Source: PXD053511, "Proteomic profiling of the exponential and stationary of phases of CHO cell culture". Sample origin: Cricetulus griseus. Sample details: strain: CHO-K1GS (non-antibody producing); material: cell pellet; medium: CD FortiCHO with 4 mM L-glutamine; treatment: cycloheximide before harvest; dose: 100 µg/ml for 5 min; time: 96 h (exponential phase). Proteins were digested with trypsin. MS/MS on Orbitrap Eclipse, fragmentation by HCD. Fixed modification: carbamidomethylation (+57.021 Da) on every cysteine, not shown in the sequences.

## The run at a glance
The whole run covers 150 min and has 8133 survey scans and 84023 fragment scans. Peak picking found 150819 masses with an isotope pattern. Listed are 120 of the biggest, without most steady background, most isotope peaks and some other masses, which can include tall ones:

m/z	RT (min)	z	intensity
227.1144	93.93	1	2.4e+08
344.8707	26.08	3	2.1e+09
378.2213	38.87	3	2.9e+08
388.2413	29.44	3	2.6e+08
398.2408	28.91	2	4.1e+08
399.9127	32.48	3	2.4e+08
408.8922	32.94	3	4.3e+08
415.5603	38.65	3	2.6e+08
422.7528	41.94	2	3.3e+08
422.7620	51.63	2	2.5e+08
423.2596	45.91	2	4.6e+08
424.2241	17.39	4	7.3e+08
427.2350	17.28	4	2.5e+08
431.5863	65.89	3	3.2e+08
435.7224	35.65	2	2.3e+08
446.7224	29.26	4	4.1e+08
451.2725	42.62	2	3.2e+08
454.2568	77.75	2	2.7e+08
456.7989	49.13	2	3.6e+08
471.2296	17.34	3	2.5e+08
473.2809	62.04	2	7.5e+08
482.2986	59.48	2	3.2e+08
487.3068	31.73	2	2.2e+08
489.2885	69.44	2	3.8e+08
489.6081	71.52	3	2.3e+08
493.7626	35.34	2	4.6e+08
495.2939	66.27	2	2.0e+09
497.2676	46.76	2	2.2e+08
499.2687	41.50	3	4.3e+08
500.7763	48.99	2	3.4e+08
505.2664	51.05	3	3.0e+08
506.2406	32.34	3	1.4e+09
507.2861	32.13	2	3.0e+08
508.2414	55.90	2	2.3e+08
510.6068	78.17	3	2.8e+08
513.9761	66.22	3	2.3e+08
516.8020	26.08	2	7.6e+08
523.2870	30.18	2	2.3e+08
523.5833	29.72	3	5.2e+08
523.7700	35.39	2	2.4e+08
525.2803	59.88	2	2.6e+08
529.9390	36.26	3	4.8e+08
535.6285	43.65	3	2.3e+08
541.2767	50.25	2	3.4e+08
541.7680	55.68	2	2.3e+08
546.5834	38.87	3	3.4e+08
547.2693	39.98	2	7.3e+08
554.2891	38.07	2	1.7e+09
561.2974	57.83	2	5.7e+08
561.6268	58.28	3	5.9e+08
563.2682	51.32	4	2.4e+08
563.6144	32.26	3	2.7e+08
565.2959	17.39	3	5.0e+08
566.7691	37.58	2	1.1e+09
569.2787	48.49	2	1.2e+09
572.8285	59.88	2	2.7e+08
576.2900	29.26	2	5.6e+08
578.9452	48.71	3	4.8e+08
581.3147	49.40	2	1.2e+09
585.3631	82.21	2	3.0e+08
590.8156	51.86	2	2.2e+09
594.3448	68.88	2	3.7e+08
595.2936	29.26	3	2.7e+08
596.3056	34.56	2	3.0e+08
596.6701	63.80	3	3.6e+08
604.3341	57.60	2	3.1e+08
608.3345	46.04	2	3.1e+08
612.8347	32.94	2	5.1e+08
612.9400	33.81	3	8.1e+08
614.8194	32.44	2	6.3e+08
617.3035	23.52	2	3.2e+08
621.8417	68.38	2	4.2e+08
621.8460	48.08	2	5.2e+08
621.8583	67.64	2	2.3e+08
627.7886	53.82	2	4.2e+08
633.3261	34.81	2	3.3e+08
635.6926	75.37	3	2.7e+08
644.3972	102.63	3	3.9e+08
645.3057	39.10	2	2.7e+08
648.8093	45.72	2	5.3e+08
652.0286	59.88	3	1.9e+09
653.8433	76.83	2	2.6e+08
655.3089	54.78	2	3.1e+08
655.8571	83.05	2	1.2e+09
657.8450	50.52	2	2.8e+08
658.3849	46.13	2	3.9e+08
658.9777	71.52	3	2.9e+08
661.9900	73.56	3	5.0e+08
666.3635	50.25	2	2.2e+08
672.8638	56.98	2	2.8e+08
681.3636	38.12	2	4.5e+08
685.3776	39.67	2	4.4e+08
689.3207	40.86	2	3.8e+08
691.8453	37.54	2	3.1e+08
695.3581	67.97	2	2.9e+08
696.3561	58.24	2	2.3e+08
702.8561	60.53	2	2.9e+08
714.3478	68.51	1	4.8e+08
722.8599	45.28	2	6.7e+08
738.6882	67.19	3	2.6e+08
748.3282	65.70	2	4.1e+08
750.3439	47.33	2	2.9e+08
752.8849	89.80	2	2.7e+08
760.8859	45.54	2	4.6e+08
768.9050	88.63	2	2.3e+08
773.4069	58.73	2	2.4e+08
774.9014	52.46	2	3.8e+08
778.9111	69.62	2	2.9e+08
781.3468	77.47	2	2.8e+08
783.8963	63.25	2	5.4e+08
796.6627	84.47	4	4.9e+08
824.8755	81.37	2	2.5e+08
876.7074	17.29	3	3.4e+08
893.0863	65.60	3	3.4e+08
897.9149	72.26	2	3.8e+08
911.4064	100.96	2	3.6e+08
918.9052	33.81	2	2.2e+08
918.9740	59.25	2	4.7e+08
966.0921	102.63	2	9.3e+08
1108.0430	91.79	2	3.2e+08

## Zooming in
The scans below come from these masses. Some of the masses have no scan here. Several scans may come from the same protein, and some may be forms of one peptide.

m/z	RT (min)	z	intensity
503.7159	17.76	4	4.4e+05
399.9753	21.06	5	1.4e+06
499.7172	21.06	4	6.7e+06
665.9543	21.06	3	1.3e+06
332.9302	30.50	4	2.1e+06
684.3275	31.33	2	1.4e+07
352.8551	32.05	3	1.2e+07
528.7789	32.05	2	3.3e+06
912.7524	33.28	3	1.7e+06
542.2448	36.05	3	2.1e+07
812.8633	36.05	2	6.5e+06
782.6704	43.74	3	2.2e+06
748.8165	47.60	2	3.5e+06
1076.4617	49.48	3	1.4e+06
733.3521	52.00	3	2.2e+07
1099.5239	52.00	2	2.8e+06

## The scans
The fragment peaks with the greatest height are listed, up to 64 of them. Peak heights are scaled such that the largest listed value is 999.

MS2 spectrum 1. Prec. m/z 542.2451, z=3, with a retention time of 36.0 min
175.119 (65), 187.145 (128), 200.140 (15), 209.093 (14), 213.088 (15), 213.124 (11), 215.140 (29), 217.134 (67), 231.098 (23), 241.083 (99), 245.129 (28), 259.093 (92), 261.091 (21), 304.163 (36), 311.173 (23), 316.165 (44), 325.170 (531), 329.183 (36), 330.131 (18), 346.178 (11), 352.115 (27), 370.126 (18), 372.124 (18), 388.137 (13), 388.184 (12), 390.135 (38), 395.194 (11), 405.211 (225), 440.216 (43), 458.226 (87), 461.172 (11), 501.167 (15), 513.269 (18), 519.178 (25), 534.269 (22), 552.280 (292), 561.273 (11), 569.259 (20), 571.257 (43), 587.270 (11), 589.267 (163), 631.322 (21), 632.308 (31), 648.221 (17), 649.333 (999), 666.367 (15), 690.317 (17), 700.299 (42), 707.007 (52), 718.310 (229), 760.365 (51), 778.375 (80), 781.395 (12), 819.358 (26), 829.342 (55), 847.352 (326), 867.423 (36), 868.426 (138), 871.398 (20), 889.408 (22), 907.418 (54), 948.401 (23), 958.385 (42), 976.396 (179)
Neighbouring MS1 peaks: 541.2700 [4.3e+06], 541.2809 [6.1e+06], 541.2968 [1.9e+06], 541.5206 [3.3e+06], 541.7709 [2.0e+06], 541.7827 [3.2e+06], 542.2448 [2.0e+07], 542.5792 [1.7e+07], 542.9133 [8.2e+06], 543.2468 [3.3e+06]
Peaks accounted for: [(649.333, "y5"), (325.170, "y5^2"), (847.352, "b7"), (552.280, "y4"), (718.310, "b6"), (405.211, "y3"), (976.396, "b8"), (589.267, "b5"), (241.083, "int(EE-H2O)"), (259.093, "int(EE)"), (458.226, "b4"), (778.375, "y6"), (217.134, "int(PF-CO)"), (175.119, "y1"), (829.342, "b7-H2O"), (907.418, "y7"), (760.365, "y6-H2O"), (316.165, "y5-H2O^2"), (571.257, "b5-H2O"), (440.216, "b4-H2O"), (958.385, "b8-H2O"), (700.299, "b6-H2O"), (390.135, "int(EEM)"), (304.163, "y2"), (329.183, "b3"), (632.308, "y5-NH3"), (245.129, "int(PF)"), (819.358, "a7"), (519.178, "int(EEME)"), (311.173, "b3-H2O"), (231.098, "int(TE)"), (948.401, "a8"), (889.408, "y7-H2O"), (534.269, "y4-H2O"), (631.322, "y5-H2O"), (261.091, "int(EM)"), (370.126, "int(EEE-H2O)"), (330.131, "int(AEE)"), (372.124, "int(EEM-H2O)"), (690.317, "a6"), (213.088, "int(TE-H2O)"), (200.140, "b2"), (388.137, "int(EEE)"), (388.184, "y3-NH3"), (561.273, "a5"), (461.172, "int(AEEM)"), (346.178, "int(PFT)")]
Best hit: KAEEMEEEPFTER
Probability correct: 0.99

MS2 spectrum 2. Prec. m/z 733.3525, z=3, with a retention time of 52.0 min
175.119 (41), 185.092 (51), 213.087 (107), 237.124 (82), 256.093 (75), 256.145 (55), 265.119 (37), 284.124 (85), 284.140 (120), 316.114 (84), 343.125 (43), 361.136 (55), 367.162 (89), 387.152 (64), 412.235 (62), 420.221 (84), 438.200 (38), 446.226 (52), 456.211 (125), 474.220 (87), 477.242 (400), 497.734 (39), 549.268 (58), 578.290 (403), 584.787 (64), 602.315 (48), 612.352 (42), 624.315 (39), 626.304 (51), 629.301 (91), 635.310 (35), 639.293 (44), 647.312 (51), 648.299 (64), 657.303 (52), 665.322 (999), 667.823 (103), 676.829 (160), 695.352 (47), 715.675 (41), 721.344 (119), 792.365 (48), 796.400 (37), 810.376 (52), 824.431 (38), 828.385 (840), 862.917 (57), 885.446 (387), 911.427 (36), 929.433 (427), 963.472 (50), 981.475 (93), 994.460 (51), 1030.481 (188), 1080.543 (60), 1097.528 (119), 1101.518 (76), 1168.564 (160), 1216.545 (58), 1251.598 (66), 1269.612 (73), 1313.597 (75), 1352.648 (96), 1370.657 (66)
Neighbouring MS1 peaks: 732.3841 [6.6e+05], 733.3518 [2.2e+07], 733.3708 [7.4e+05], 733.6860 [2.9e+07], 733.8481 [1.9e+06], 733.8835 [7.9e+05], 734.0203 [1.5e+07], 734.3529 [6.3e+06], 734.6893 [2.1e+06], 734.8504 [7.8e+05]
Peaks accounted for: [(665.322, "y7"), (828.385, "y8"), (929.433, "y9"), (578.290, "y6"), (477.242, "y5"), (885.446, "b8"), (1030.481, "y10"), (676.829, "b13-H2O^2"), (1168.564, "b11"), (456.211, "b5-H2O"), (284.140, "int(PW)"), (1097.528, "b10"), (213.087, "int(PD)"), (1352.648, "b13-H2O"), (474.220, "b5"), (284.124, "int(PDA)"), (420.221, "y4"), (237.124, "int(TY-CO)"), (1101.518, "y11"), (256.093, "b3-H2O"), (1313.597, "y13"), (1269.612, "b12"), (1251.598, "b12-H2O"), (1370.657, "b13"), (584.787, "b11^2"), (648.299, "y7-NH3"), (412.235, "int(KPW)"), (1216.545, "y12"), (549.268, "b10^2"), (862.917, "y16^2"), (256.145, "int(PW-CO)"), (361.136, "b4"), (446.226, "a5"), (657.303, "y13^2"), (810.376, "y8-H2O"), (647.312, "y7-H2O"), (185.092, "int(PD-CO)"), (626.304, "b12-H2O^2"), (602.315, "b6"), (343.125, "b4-H2O"), (175.119, "y1"), (265.119, "int(TY)"), (911.427, "y9-H2O"), (635.310, "b12^2")]
Best hit: GSESLKPWPDATTYSTGSASR
Probability correct: 0.99

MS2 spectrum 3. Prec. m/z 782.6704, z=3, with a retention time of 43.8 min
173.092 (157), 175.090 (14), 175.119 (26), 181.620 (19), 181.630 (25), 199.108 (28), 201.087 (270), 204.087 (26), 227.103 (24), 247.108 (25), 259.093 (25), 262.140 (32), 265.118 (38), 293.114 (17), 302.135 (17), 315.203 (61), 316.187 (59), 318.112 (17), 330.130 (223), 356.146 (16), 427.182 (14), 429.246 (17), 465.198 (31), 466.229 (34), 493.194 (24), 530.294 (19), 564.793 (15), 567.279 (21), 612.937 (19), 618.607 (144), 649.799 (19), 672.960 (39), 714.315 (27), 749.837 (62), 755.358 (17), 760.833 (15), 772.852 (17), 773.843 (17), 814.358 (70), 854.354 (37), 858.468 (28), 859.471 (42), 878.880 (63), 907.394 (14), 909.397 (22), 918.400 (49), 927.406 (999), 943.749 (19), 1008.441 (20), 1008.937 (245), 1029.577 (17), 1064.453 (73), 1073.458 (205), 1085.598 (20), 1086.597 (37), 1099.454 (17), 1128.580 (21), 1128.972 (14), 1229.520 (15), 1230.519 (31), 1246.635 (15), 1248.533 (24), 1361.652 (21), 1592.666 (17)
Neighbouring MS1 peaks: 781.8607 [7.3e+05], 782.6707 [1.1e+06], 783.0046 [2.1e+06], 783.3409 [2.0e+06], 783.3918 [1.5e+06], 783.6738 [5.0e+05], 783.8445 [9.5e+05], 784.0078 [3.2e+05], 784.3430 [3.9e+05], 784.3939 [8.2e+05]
Peaks accounted for: [(927.406, "y16^2"), (201.087, "b2"), (1008.937, "y17^2"), (330.130, "b3"), (1073.458, "y18^2"), (173.092, "a2"), (1064.453, "y18-H2O^2"), (814.358, "y14^2"), (878.880, "y15^2"), (749.837, "y13^2"), (918.400, "y16-H2O^2"), (672.960, "y17^3"), (265.118, "int(EY-CO)"), (466.229, "y4"), (262.140, "y2"), (465.198, "a4"), (199.108, "int(PE-CO)"), (714.315, "y12^2"), (259.093, "int(EE)"), (227.103, "int(PE)"), (493.194, "b4"), (567.279, "y5"), (649.799, "y11^2"), (755.358, "y7"), (302.135, "a3"), (293.114, "int(EY)"), (356.146, "int(PEE)"), (427.182, "int(PEEA)"), (1128.972, "y19-H2O^2")]
Best hit: AEEYPEEAEEREESTTGFDK
Probability correct: 0.99

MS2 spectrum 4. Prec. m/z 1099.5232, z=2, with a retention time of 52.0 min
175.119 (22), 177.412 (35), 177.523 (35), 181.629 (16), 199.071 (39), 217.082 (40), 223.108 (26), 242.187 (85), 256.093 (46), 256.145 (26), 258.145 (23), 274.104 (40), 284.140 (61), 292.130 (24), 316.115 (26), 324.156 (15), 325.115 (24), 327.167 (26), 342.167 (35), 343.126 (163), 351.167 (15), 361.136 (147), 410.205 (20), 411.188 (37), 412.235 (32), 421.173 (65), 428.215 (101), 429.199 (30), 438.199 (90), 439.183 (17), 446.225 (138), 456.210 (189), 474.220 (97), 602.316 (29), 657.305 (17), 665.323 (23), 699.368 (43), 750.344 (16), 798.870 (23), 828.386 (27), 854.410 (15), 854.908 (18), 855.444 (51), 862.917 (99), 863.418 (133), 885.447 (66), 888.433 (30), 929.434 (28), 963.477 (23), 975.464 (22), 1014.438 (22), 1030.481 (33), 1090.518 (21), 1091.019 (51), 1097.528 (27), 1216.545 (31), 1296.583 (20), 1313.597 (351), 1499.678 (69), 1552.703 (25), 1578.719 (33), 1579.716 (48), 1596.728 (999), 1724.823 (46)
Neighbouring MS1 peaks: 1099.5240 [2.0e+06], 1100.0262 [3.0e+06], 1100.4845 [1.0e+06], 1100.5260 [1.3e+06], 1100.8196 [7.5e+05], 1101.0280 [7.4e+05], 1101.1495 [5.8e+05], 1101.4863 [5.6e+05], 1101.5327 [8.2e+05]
The same neutral mass as scan 2, in a different charge state and at about the same time. Shared peaks include scan 2's y7, y8, y9, y10, y12, y13, y13^2 and y16^2.
Peaks accounted for: [(1596.728, "y15"), (1313.597, "y13"), (456.210, "b5-H2O"), (343.126, "b4-H2O"), (361.136, "b4"), (446.225, "a5"), (863.418, "y16^2+i"), (862.917, "y16^2"), (474.220, "b5"), (242.187, "int(LK)"), (1499.678, "y14"), (885.447, "b8"), (284.140, "int(PW)"), (1091.019, "parent-NH3^2"), (1579.716, "y15-NH3"), (1724.823, "y16"), (256.093, "b3-H2O"), (699.368, "b7"), (274.104, "b3"), (217.082, "int(SE)"), (199.071, "int(SE-H2O)"), (1030.481, "y10"), (1578.719, "y15-H2O"), (412.235, "int(KPW)"), (1216.545, "y12"), (602.316, "b6"), (929.434, "y9"), (828.386, "y8"), (1097.528, "b10"), (256.145, "int(PW-CO)"), (798.870, "y15^2"), (665.323, "y7"), (175.119, "y1"), (1090.518, "parent-H2O^2"), (1296.583, "y13-NH3"), (854.908, "y16-NH3^2+i"), (657.305, "y13^2"), (750.344, "y14^2"), (854.410, "y16-NH3^2")]
Best hit: GSESLKPWPDATTYSTGSASR
Probability correct: 0.99

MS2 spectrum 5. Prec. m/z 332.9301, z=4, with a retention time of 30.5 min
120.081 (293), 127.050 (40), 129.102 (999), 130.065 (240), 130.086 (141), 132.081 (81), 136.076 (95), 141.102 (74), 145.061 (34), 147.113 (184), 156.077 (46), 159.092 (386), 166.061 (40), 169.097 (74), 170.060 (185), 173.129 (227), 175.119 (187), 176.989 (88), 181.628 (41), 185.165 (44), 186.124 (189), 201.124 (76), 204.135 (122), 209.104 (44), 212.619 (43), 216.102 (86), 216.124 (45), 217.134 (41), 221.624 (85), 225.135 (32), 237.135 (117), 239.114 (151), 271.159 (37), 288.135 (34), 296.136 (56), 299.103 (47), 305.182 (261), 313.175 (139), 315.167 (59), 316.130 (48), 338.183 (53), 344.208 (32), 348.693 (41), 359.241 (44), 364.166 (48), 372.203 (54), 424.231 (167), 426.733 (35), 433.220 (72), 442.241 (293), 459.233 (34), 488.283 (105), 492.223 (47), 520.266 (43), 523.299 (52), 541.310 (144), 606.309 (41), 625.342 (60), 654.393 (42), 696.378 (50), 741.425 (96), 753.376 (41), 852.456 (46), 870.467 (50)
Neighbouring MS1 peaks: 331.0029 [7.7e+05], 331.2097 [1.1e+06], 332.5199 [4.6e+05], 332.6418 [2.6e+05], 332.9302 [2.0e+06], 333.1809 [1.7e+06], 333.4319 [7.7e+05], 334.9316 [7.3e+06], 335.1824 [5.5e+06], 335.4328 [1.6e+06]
Peaks accounted for: [(129.102, "y1-H2O"), (159.092, "immonium W"), (442.241, "y4"), (305.182, "y3"), (186.124, "y2-H2O"), (147.113, "y1"), (424.231, "y4-H2O"), (541.310, "y5"), (130.086, "y1-NH3"), (204.135, "y2"), (741.425, "y7"), (221.624, "y4^2"), (296.136, "int(HTG)"), (372.203, "int(GKW)"), (338.183, "int(VHT)"), (523.299, "y5-H2O"), (870.467, "y8"), (852.456, "y8-H2O"), (212.619, "y4-H2O^2"), (520.266, "y9-NH3^2"), (654.393, "y6"), (127.050, "b2-H2O"), (271.159, "y5^2"), (426.733, "y8-H2O^2"), (459.233, "b4"), (145.061, "b2")]
Best hit: SGKWESLVHTGK
Probability correct: 0.99

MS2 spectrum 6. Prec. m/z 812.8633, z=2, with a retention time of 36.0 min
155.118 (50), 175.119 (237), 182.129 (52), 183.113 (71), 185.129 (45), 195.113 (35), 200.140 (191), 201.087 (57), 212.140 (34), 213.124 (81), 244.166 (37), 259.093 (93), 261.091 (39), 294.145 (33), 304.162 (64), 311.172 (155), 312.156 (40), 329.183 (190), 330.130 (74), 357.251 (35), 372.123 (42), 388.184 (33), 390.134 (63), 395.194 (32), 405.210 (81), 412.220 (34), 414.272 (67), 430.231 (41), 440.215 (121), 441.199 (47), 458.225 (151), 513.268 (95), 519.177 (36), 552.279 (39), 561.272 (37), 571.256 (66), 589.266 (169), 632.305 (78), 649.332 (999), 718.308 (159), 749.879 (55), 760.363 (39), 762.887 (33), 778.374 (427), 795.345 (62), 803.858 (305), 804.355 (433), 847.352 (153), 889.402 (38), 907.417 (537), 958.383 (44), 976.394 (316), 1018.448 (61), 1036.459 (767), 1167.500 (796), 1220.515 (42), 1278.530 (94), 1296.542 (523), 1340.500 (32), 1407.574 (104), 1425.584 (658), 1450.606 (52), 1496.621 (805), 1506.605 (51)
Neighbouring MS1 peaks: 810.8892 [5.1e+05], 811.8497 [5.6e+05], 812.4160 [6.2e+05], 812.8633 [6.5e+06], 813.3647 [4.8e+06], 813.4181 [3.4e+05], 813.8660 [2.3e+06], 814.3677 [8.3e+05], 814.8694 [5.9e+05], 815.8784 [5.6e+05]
The same neutral mass as scan 1, in a different charge state and at about the same time. Shared peaks include scan 1's b8, y1, y2, y3, y4, y5, y6 and y7.
Peaks accounted for: [(649.332, "y5"), (1496.621, "y12"), (1167.500, "y9"), (1036.459, "y8"), (1425.584, "y11"), (907.417, "y7"), (1296.542, "y10"), (804.355, "parent-NH3^2"), (778.374, "y6"), (976.394, "b8"), (803.858, "parent-H2O^2"), (175.119, "y1"), (200.140, "b2"), (329.183, "b3"), (589.266, "b5"), (718.308, "b6"), (311.172, "b3-H2O"), (847.352, "b7"), (458.225, "b4"), (440.215, "b4-H2O"), (1407.574, "y11-H2O"), (1278.530, "y10-H2O"), (259.093, "int(EE)"), (405.210, "y3"), (632.305, "y5-NH3"), (330.130, "int(AEE)"), (183.113, "b2-NH3"), (571.256, "b5-H2O"), (304.162, "y2"), (390.134, "int(EEM)"), (1018.448, "y8-H2O"), (201.087, "int(AE)"), (182.129, "b2-H2O"), (1450.606, "b12"), (441.199, "b4-NH3"), (958.383, "b8-H2O"), (1220.515, "b10"), (372.123, "int(EEM-H2O)"), (430.231, "a4"), (312.156, "b3-NH3"), (261.091, "int(EM)"), (552.279, "y4"), (760.363, "y6-H2O"), (889.402, "y7-H2O"), (561.272, "a5"), (519.177, "int(EEME)"), (388.184, "y3-NH3")]
Best hit: KAEEMEEEPFTER
Probability correct: 0.99

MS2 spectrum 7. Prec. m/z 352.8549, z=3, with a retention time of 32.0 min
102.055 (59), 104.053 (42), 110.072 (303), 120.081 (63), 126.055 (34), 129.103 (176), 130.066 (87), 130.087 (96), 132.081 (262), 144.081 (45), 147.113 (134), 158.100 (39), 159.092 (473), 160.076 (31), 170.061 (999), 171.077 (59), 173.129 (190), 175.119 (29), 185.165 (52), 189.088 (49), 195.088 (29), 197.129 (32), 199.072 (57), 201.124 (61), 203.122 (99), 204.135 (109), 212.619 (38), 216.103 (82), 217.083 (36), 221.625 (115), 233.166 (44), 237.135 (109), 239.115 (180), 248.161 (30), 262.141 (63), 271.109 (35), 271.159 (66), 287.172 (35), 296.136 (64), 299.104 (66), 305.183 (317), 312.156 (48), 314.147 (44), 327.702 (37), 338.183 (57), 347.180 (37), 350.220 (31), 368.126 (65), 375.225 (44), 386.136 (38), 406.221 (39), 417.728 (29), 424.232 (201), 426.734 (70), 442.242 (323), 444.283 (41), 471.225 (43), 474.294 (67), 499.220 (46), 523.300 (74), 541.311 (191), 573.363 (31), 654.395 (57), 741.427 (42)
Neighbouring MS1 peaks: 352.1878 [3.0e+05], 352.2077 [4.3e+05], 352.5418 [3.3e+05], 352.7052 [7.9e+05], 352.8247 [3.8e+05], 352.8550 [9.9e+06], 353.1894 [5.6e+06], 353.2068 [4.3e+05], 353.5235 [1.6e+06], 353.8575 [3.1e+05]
Compared with scan 5, this peptide measures about 272.15 Da lighter. Recurring here: scan 5's y2, y3, y4, y4^2, y5, y5^2, y6 and y7.
Peaks accounted for: [(159.092, "immonium W"), (442.242, "y4"), (305.183, "y3"), (110.072, "immonium H"), (424.232, "y4-H2O"), (541.311, "y5"), (173.129, "int(SL-CO)"), (239.115, "int(HT)"), (129.103, "y1-H2O"), (147.113, "y1"), (221.625, "y4^2"), (237.135, "int(VH)"), (204.135, "y2"), (130.087, "y1-NH3"), (523.300, "y5-H2O"), (426.734, "y8-H2O^2"), (271.159, "y5^2"), (296.136, "int(HTG)"), (201.124, "int(SL)"), (102.055, "immonium E"), (654.395, "y6"), (338.183, "int(VHT)"), (199.072, "int(ES-H2O)"), (189.088, "int(ES-CO)"), (741.427, "y7"), (212.619, "y4-H2O^2"), (347.180, "parent-NH3^3"), (327.702, "y6^2"), (217.083, "int(ES)"), (287.172, "y3-H2O"), (350.220, "int(LVH)")]
Best hit: WESLVHTGK
Probability correct: 0.99

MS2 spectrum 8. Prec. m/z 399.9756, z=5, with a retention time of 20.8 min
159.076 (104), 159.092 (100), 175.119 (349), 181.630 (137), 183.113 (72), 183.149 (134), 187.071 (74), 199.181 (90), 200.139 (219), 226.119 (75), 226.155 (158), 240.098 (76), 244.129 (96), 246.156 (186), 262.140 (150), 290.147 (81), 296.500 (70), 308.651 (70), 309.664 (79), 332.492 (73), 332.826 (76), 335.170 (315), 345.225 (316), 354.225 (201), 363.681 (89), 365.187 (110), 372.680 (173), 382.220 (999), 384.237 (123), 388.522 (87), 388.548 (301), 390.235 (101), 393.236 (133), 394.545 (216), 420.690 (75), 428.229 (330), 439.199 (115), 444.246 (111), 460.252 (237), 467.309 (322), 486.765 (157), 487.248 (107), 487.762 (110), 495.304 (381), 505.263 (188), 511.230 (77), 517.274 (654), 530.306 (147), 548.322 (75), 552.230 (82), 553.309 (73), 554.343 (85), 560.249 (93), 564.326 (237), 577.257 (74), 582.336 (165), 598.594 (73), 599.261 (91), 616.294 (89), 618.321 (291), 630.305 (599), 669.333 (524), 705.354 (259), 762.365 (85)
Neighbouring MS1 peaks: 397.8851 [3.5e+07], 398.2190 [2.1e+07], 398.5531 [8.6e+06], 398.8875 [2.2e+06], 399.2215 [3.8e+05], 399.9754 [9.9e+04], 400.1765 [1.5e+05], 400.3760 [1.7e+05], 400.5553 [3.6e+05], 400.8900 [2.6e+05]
Peaks accounted for: [(505.263, "y4"), (372.680, "y6-H2O^2"), (262.140, "y2"), (439.199, "y7^2"), (487.248, "y4-H2O"), (390.235, "y3"), (244.129, "y2-H2O"), (560.249, "y13^3"), (616.294, "y5-NH3"), (762.365, "y6"), (511.230, "y12^3"), (598.594, "y14^3"), (308.651, "y5-NH3^2")]
Best hit: MADFHKEEMDEQDKDK
Probability correct: 0.90
Probably mixed in: RPGAISTGDVAR, 3+, precursor 400.56. Ions: y1 175.119, y2 246.156, y3 345.225, b4 382.220, y4 460.252, b5 495.304, y5 517.274, b6 582.336, y6 618.321, y7 705.354

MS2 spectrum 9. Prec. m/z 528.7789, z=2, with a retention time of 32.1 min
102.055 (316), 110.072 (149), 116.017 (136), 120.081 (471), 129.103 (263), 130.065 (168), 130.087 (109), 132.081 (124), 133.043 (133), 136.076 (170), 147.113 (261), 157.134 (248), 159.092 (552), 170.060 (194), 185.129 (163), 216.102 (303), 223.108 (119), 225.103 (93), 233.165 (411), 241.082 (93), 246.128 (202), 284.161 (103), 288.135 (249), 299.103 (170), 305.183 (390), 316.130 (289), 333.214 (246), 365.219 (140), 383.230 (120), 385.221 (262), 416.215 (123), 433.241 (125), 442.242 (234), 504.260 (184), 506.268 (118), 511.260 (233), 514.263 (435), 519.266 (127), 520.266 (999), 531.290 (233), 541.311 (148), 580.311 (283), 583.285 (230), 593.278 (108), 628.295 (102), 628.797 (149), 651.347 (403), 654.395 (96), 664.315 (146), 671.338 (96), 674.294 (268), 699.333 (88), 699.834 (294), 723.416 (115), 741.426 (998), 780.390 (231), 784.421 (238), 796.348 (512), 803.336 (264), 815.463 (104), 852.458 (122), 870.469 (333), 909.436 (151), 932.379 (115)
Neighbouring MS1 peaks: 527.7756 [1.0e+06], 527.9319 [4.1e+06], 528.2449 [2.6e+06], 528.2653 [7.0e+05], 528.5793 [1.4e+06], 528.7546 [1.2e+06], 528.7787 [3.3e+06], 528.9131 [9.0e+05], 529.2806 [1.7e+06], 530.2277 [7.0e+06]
The same neutral mass as scan 7, in a different charge state and at about the same time. Shared peaks include that scan's y1, y3, y4, y5, y6 and y7.
Peaks accounted for: [(520.266, "parent-NH3^2"), (741.426, "y7"), (159.092, "immonium W"), (305.183, "y3"), (870.469, "y8"), (102.055, "immonium E"), (316.130, "b2"), (129.103, "y1-H2O"), (147.113, "y1"), (288.135, "a2"), (442.242, "y4"), (110.072, "immonium H"), (541.311, "y5"), (852.458, "y8-H2O"), (723.416, "y7-H2O"), (130.087, "y1-NH3"), (654.395, "y6")]
Best hit: WESLVHTGK
Probability correct: 0.99
Probably mixed in: RLDECEEAFQGTK, 3+, precursor 528.25. Ions: b3 385.221, y4 433.241, b4 514.263, y5 580.311, y6 651.347, b5 674.294, y7 780.390, b6 803.336, y8 909.436, b7 932.379

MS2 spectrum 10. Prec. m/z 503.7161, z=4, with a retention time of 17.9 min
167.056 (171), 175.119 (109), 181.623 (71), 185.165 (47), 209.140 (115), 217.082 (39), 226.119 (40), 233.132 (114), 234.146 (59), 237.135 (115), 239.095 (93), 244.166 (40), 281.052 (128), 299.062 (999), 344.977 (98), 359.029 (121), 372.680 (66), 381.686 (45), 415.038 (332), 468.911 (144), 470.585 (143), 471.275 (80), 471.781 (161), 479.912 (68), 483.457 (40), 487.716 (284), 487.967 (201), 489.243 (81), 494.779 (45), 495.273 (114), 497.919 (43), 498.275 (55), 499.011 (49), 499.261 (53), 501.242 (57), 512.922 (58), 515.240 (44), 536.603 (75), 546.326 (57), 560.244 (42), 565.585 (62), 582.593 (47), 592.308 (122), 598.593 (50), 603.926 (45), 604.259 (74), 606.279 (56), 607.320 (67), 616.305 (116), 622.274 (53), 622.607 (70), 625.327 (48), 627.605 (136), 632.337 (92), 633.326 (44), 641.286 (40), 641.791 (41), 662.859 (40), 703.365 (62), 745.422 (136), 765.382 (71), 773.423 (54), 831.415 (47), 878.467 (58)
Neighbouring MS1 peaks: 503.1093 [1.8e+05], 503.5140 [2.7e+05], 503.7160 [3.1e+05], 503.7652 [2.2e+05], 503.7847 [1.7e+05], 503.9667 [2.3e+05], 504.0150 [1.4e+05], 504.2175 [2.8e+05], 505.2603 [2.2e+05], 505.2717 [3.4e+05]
Peaks accounted for: [(487.716, "parent-CH4SO^4"), (487.967, "parent-CH4SO^4+i"), (627.605, "y15^3"), (604.259, "y14^3+i"), (372.680, "y6-H2O^2"), (565.585, "y13^3"), (381.686, "y6^2"), (603.926, "y14^3"), (633.326, "y5")]
Best hit: MADFHKEEM(ox)DEQDKDK
Probability correct: 0.60
Alternatives: M(ox)ADFHKEEMDEQDKDK [0.30]

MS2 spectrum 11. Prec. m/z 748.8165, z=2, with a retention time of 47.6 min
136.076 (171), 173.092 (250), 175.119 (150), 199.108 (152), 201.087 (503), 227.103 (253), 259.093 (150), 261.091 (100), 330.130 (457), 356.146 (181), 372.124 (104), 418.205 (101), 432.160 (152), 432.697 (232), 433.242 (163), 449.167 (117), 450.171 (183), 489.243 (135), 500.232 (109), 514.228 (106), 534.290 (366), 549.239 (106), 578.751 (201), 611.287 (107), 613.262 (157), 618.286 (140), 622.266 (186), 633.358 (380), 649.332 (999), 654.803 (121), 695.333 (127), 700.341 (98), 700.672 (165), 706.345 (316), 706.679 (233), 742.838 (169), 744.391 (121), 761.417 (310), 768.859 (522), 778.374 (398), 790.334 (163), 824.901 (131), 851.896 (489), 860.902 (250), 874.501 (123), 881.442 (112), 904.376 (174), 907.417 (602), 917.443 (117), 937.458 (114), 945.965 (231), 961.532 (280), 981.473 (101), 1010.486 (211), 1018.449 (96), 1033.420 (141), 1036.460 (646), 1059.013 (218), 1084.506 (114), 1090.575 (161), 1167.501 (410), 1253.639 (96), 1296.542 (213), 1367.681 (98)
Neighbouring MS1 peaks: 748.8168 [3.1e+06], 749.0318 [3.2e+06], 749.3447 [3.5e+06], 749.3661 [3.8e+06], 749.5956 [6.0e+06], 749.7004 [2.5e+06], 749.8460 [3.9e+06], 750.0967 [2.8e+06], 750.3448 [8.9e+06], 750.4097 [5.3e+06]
Against scan 6, the neutral mass is about 128.09 Da lighter. The peaks in common include scan 6's y1, y5, y6, y7, y8, y9 and y10. Moved by the same mass: that scan's b3 to 201.087 (b2 here), b4 to 330.130 (b3 here).
Peaks accounted for: [(649.332, "y5"), (1036.460, "y8"), (907.417, "y7"), (201.087, "b2"), (330.130, "b3"), (1167.501, "y9"), (778.374, "y6"), (173.092, "a2"), (1296.542, "y10"), (356.146, "int(EEP)"), (175.119, "y1"), (1018.449, "y8-H2O")]
Best hit: AEEMEEEPFTER
Probability correct: 0.99
Probably mixed in: GAPEELSGHNYESLQVTSAQK, 3+, precursor 749.03. Ions: y4 433.242, y5 534.290, y6 633.358, y7 761.417, y8 874.501, y9 961.532, y10 1090.575, y11 1253.639, y12 1367.681

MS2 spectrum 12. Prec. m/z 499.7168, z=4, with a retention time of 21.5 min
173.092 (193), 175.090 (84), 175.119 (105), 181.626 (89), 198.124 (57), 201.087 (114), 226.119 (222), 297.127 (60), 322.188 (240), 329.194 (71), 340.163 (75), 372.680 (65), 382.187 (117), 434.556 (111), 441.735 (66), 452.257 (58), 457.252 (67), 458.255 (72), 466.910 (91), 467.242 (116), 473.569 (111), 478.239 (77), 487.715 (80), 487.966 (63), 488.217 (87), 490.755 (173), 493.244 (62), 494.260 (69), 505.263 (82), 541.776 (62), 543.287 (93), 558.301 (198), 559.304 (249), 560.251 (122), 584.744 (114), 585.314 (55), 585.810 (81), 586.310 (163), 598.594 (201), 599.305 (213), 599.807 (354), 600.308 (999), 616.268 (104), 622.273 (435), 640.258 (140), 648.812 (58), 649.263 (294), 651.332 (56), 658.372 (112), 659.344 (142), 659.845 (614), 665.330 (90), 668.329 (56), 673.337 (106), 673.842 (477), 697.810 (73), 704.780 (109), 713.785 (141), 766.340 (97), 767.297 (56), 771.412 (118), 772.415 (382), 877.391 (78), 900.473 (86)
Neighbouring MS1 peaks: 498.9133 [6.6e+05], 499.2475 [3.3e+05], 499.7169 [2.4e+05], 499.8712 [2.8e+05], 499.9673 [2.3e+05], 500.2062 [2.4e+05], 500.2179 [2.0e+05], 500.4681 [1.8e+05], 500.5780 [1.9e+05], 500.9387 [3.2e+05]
The same neutral mass as scan 8, at another charge. Recurring here: that scan's y4, y13^3 and y14^3.
Peaks accounted for: [(622.273, "y15^3"), (598.594, "y14^3"), (560.251, "y13^3"), (766.340, "y12^2"), (175.090, "a2"), (505.263, "y4"), (877.391, "y7"), (697.810, "y11^2"), (372.680, "y6-H2O^2")]
Best hit: MADFHKEEMDEQDKDK
Probability correct: 0.90

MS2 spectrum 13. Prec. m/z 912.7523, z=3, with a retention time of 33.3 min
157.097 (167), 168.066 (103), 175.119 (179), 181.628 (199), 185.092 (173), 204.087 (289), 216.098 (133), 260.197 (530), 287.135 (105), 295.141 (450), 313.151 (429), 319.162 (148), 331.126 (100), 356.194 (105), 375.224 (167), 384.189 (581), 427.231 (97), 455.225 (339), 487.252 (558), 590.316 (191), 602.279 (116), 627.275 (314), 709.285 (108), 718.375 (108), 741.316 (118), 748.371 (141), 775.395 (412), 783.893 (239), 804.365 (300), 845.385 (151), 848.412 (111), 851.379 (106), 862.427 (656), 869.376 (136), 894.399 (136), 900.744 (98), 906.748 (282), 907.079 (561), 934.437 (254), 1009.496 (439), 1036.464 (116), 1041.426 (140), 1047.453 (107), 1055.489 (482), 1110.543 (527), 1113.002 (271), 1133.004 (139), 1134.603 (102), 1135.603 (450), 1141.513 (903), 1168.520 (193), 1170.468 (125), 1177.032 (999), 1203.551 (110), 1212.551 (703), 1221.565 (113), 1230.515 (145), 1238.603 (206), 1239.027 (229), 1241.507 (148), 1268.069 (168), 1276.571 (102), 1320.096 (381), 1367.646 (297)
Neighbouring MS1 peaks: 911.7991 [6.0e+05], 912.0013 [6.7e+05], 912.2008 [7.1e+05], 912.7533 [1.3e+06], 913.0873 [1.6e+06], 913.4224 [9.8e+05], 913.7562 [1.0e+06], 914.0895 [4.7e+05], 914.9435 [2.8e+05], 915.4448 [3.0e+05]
Peaks accounted for: [(1177.032, "y23^2"), (1141.513, "y22^2"), (1212.551, "y24^2"), (862.427, "y9"), (384.189, "b4"), (907.079, "parent-NH3^3"), (487.252, "int(KEQT)"), (260.197, "y2"), (1110.543, "y11"), (1055.489, "y20^2"), (295.141, "b3-H2O"), (1009.496, "y10"), (313.151, "b3"), (775.395, "y8"), (1320.096, "y26^2"), (455.225, "b5"), (627.275, "b7"), (1367.646, "y13"), (906.748, "parent-H2O^3"), (1113.002, "y21^2"), (934.437, "y18^2"), (783.893, "y15^2"), (1239.027, "b25^2"), (1238.603, "y12"), (1168.520, "y23-NH3^2"), (590.316, "y5"), (185.092, "b2"), (1268.069, "y25-NH3^2"), (157.097, "a2"), (375.224, "y3"), (1241.507, "b13"), (1230.515, "b25-NH3^2"), (748.371, "y14^2"), (1041.426, "b11"), (1133.004, "y22-NH3^2"), (869.376, "b9"), (216.098, "int(SQ)"), (1170.468, "b12"), (741.316, "b8"), (1221.565, "y12-NH3"), (848.412, "y16^2"), (1203.551, "y24-H2O^2"), (718.375, "y7"), (356.194, "a4"), (287.135, "int(SQA)"), (1276.571, "y25^2"), (331.126, "int(SQD)"), (427.231, "a5")]
Best hit: PSQAAGDNQGDEAKEQTFSGGASQDIK
Probability correct: 0.99

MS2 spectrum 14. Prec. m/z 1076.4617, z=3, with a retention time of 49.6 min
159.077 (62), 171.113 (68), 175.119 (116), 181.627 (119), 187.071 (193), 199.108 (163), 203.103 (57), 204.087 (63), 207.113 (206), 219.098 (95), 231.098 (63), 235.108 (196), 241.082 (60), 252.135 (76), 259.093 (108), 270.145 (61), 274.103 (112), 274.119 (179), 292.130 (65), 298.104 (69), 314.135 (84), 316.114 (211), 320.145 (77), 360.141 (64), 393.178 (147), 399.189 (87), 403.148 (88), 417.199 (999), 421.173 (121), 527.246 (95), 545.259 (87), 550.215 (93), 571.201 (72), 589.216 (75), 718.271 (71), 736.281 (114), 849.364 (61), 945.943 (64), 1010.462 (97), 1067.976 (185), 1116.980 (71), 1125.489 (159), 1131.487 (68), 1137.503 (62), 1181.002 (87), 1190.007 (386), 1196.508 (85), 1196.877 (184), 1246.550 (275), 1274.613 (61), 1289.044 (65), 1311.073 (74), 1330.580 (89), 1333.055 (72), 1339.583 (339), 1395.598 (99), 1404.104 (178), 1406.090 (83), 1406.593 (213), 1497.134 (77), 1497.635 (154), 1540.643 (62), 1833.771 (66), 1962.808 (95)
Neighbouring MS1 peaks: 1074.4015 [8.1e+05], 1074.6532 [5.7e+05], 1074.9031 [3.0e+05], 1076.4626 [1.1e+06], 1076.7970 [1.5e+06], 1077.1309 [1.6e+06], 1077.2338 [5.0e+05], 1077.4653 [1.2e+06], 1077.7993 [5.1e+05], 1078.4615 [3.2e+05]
Peaks accounted for: [(417.199, "y4"), (1190.007, "y21^2"), (1339.583, "y24^2"), (1246.550, "y22^2"), (1406.593, "b25^2+i"), (316.114, "int(GEE)"), (207.113, "a2"), (235.108, "b2"), (187.071, "int(GE)"), (1067.976, "y19^2"), (274.119, "b3-H2O"), (1404.104, "y25^2"), (199.108, "int(PT)"), (1125.489, "y20^2"), (1497.635, "y27^2+i"), (393.178, "a4"), (421.173, "b4"), (736.281, "b7"), (274.103, "int(SGE)"), (259.093, "int(EE)"), (1395.598, "y25-NH3^2"), (1010.462, "y18^2"), (219.098, "y2"), (527.246, "y5-H2O"), (550.215, "b5"), (1330.580, "y24-H2O^2"), (403.148, "int(SGEE)"), (399.189, "y4-H2O"), (545.259, "y5"), (1181.002, "y21-H2O^2"), (1406.090, "b25^2"), (320.145, "y3"), (1497.134, "y27^2"), (252.135, "int(PTA-H2O)"), (1311.073, "y23^2"), (1333.055, "b24-H2O^2"), (718.271, "b7-H2O"), (1116.980, "y20-NH3^2"), (298.104, "int(GEE-H2O)"), (171.113, "int(PT-CO)"), (292.130, "b3"), (945.943, "y17^2"), (231.098, "int(TE)"), (159.077, "int(GT)"), (270.145, "int(PTA)"), (849.364, "b8"), (241.082, "int(EE-H2O)"), (203.103, "int(TE-CO)")]
Best hit: FSGEEGEIEDDESGTENREEKDSLQPTAE
Probability correct: 0.99

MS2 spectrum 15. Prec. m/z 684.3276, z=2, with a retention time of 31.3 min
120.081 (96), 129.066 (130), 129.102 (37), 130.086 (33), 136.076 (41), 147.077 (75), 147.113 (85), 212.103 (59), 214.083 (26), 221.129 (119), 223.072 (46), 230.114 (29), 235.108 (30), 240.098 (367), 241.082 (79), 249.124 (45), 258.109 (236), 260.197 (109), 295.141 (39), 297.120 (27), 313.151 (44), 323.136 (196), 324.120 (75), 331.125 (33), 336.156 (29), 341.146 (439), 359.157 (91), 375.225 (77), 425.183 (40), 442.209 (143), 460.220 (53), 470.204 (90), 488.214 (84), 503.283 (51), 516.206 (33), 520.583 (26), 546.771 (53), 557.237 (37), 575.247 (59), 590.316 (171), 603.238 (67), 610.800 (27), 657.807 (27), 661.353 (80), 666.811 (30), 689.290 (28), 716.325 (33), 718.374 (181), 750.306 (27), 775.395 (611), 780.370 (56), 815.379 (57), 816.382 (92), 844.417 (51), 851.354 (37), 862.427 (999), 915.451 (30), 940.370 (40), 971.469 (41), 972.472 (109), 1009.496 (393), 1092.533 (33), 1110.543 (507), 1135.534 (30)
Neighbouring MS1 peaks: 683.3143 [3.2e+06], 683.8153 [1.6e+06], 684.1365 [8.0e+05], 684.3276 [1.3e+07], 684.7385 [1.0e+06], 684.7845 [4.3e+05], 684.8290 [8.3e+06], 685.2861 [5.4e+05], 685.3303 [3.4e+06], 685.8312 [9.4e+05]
Relative to scan 13, this peptide measures about 1368.59 Da lighter. Shared peaks include scan 13's y2, y3, y5, y7, y8, y9, y10 and y11.
Peaks accounted for: [(862.427, "y9"), (775.395, "y8"), (1110.543, "y11"), (341.146, "b3-H2O"), (1009.496, "y10"), (240.098, "b2-H2O"), (258.109, "b2"), (718.374, "y7"), (590.316, "y5"), (129.066, "int(GA)"), (221.129, "int(TF-CO)"), (260.197, "y2"), (120.081, "immonium F"), (359.157, "b3"), (147.113, "y1"), (488.214, "b4-H2O"), (661.353, "y6"), (241.082, "b2-NH3"), (375.225, "y3"), (575.247, "b5-H2O"), (546.771, "y11-H2O^2"), (503.283, "y4"), (844.417, "y9-H2O"), (249.124, "int(TF)"), (129.102, "y1-H2O"), (1092.533, "y11-H2O"), (331.125, "int(SQD)"), (130.086, "y1-NH3"), (235.108, "int(FS)"), (336.156, "int(TFS)"), (230.114, "a2"), (689.290, "b7-H2O"), (610.800, "y12-H2O^2")]
Best hit: EQTFSGGASQDIK
Probability correct: 0.99

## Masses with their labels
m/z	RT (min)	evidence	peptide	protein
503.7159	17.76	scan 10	MADFHKEEM(ox)DEQDKDK (site uncertain)	Thrap3
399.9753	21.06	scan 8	MADFHKEEMDEQDKDK	Thrap3
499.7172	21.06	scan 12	MADFHKEEMDEQDKDK	Thrap3
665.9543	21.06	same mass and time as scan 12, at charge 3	MADFHKEEMDEQDKDK	Thrap3
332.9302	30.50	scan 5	SGKWESLVHTGK	Thrap3
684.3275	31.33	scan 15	EQTFSGGASQDIK	Thrap3
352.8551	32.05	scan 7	WESLVHTGK	Thrap3
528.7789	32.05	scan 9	WESLVHTGK	Thrap3
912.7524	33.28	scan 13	PSQAAGDNQGDEAKEQTFSGGASQDIK	Thrap3
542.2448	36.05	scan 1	KAEEMEEEPFTER	Thrap3
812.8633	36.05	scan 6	KAEEMEEEPFTER	Thrap3
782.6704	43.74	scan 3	AEEYPEEAEEREESTTGFDK	Thrap3
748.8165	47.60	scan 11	AEEMEEEPFTER	Thrap3
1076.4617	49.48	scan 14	FSGEEGEIEDDESGTENREEKDSLQPTAE	Thrap3
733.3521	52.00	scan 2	GSESLKPWPDATTYSTGSASR	Thrap3
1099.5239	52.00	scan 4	GSESLKPWPDATTYSTGSASR	Thrap3

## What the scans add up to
- Scans 1, 2, 3, 4, 5, 6, 7, 8, 9, 10, 11, 12, 13, 14 and 15: 10 peptides of Thyroid hormone receptor-associated protein 3 (Thrap3, A0A8C2LF43). These scans cover residues 189-236, 419-434, 466-477, 482-494, 790-809 and 924-952 of its 952 residues.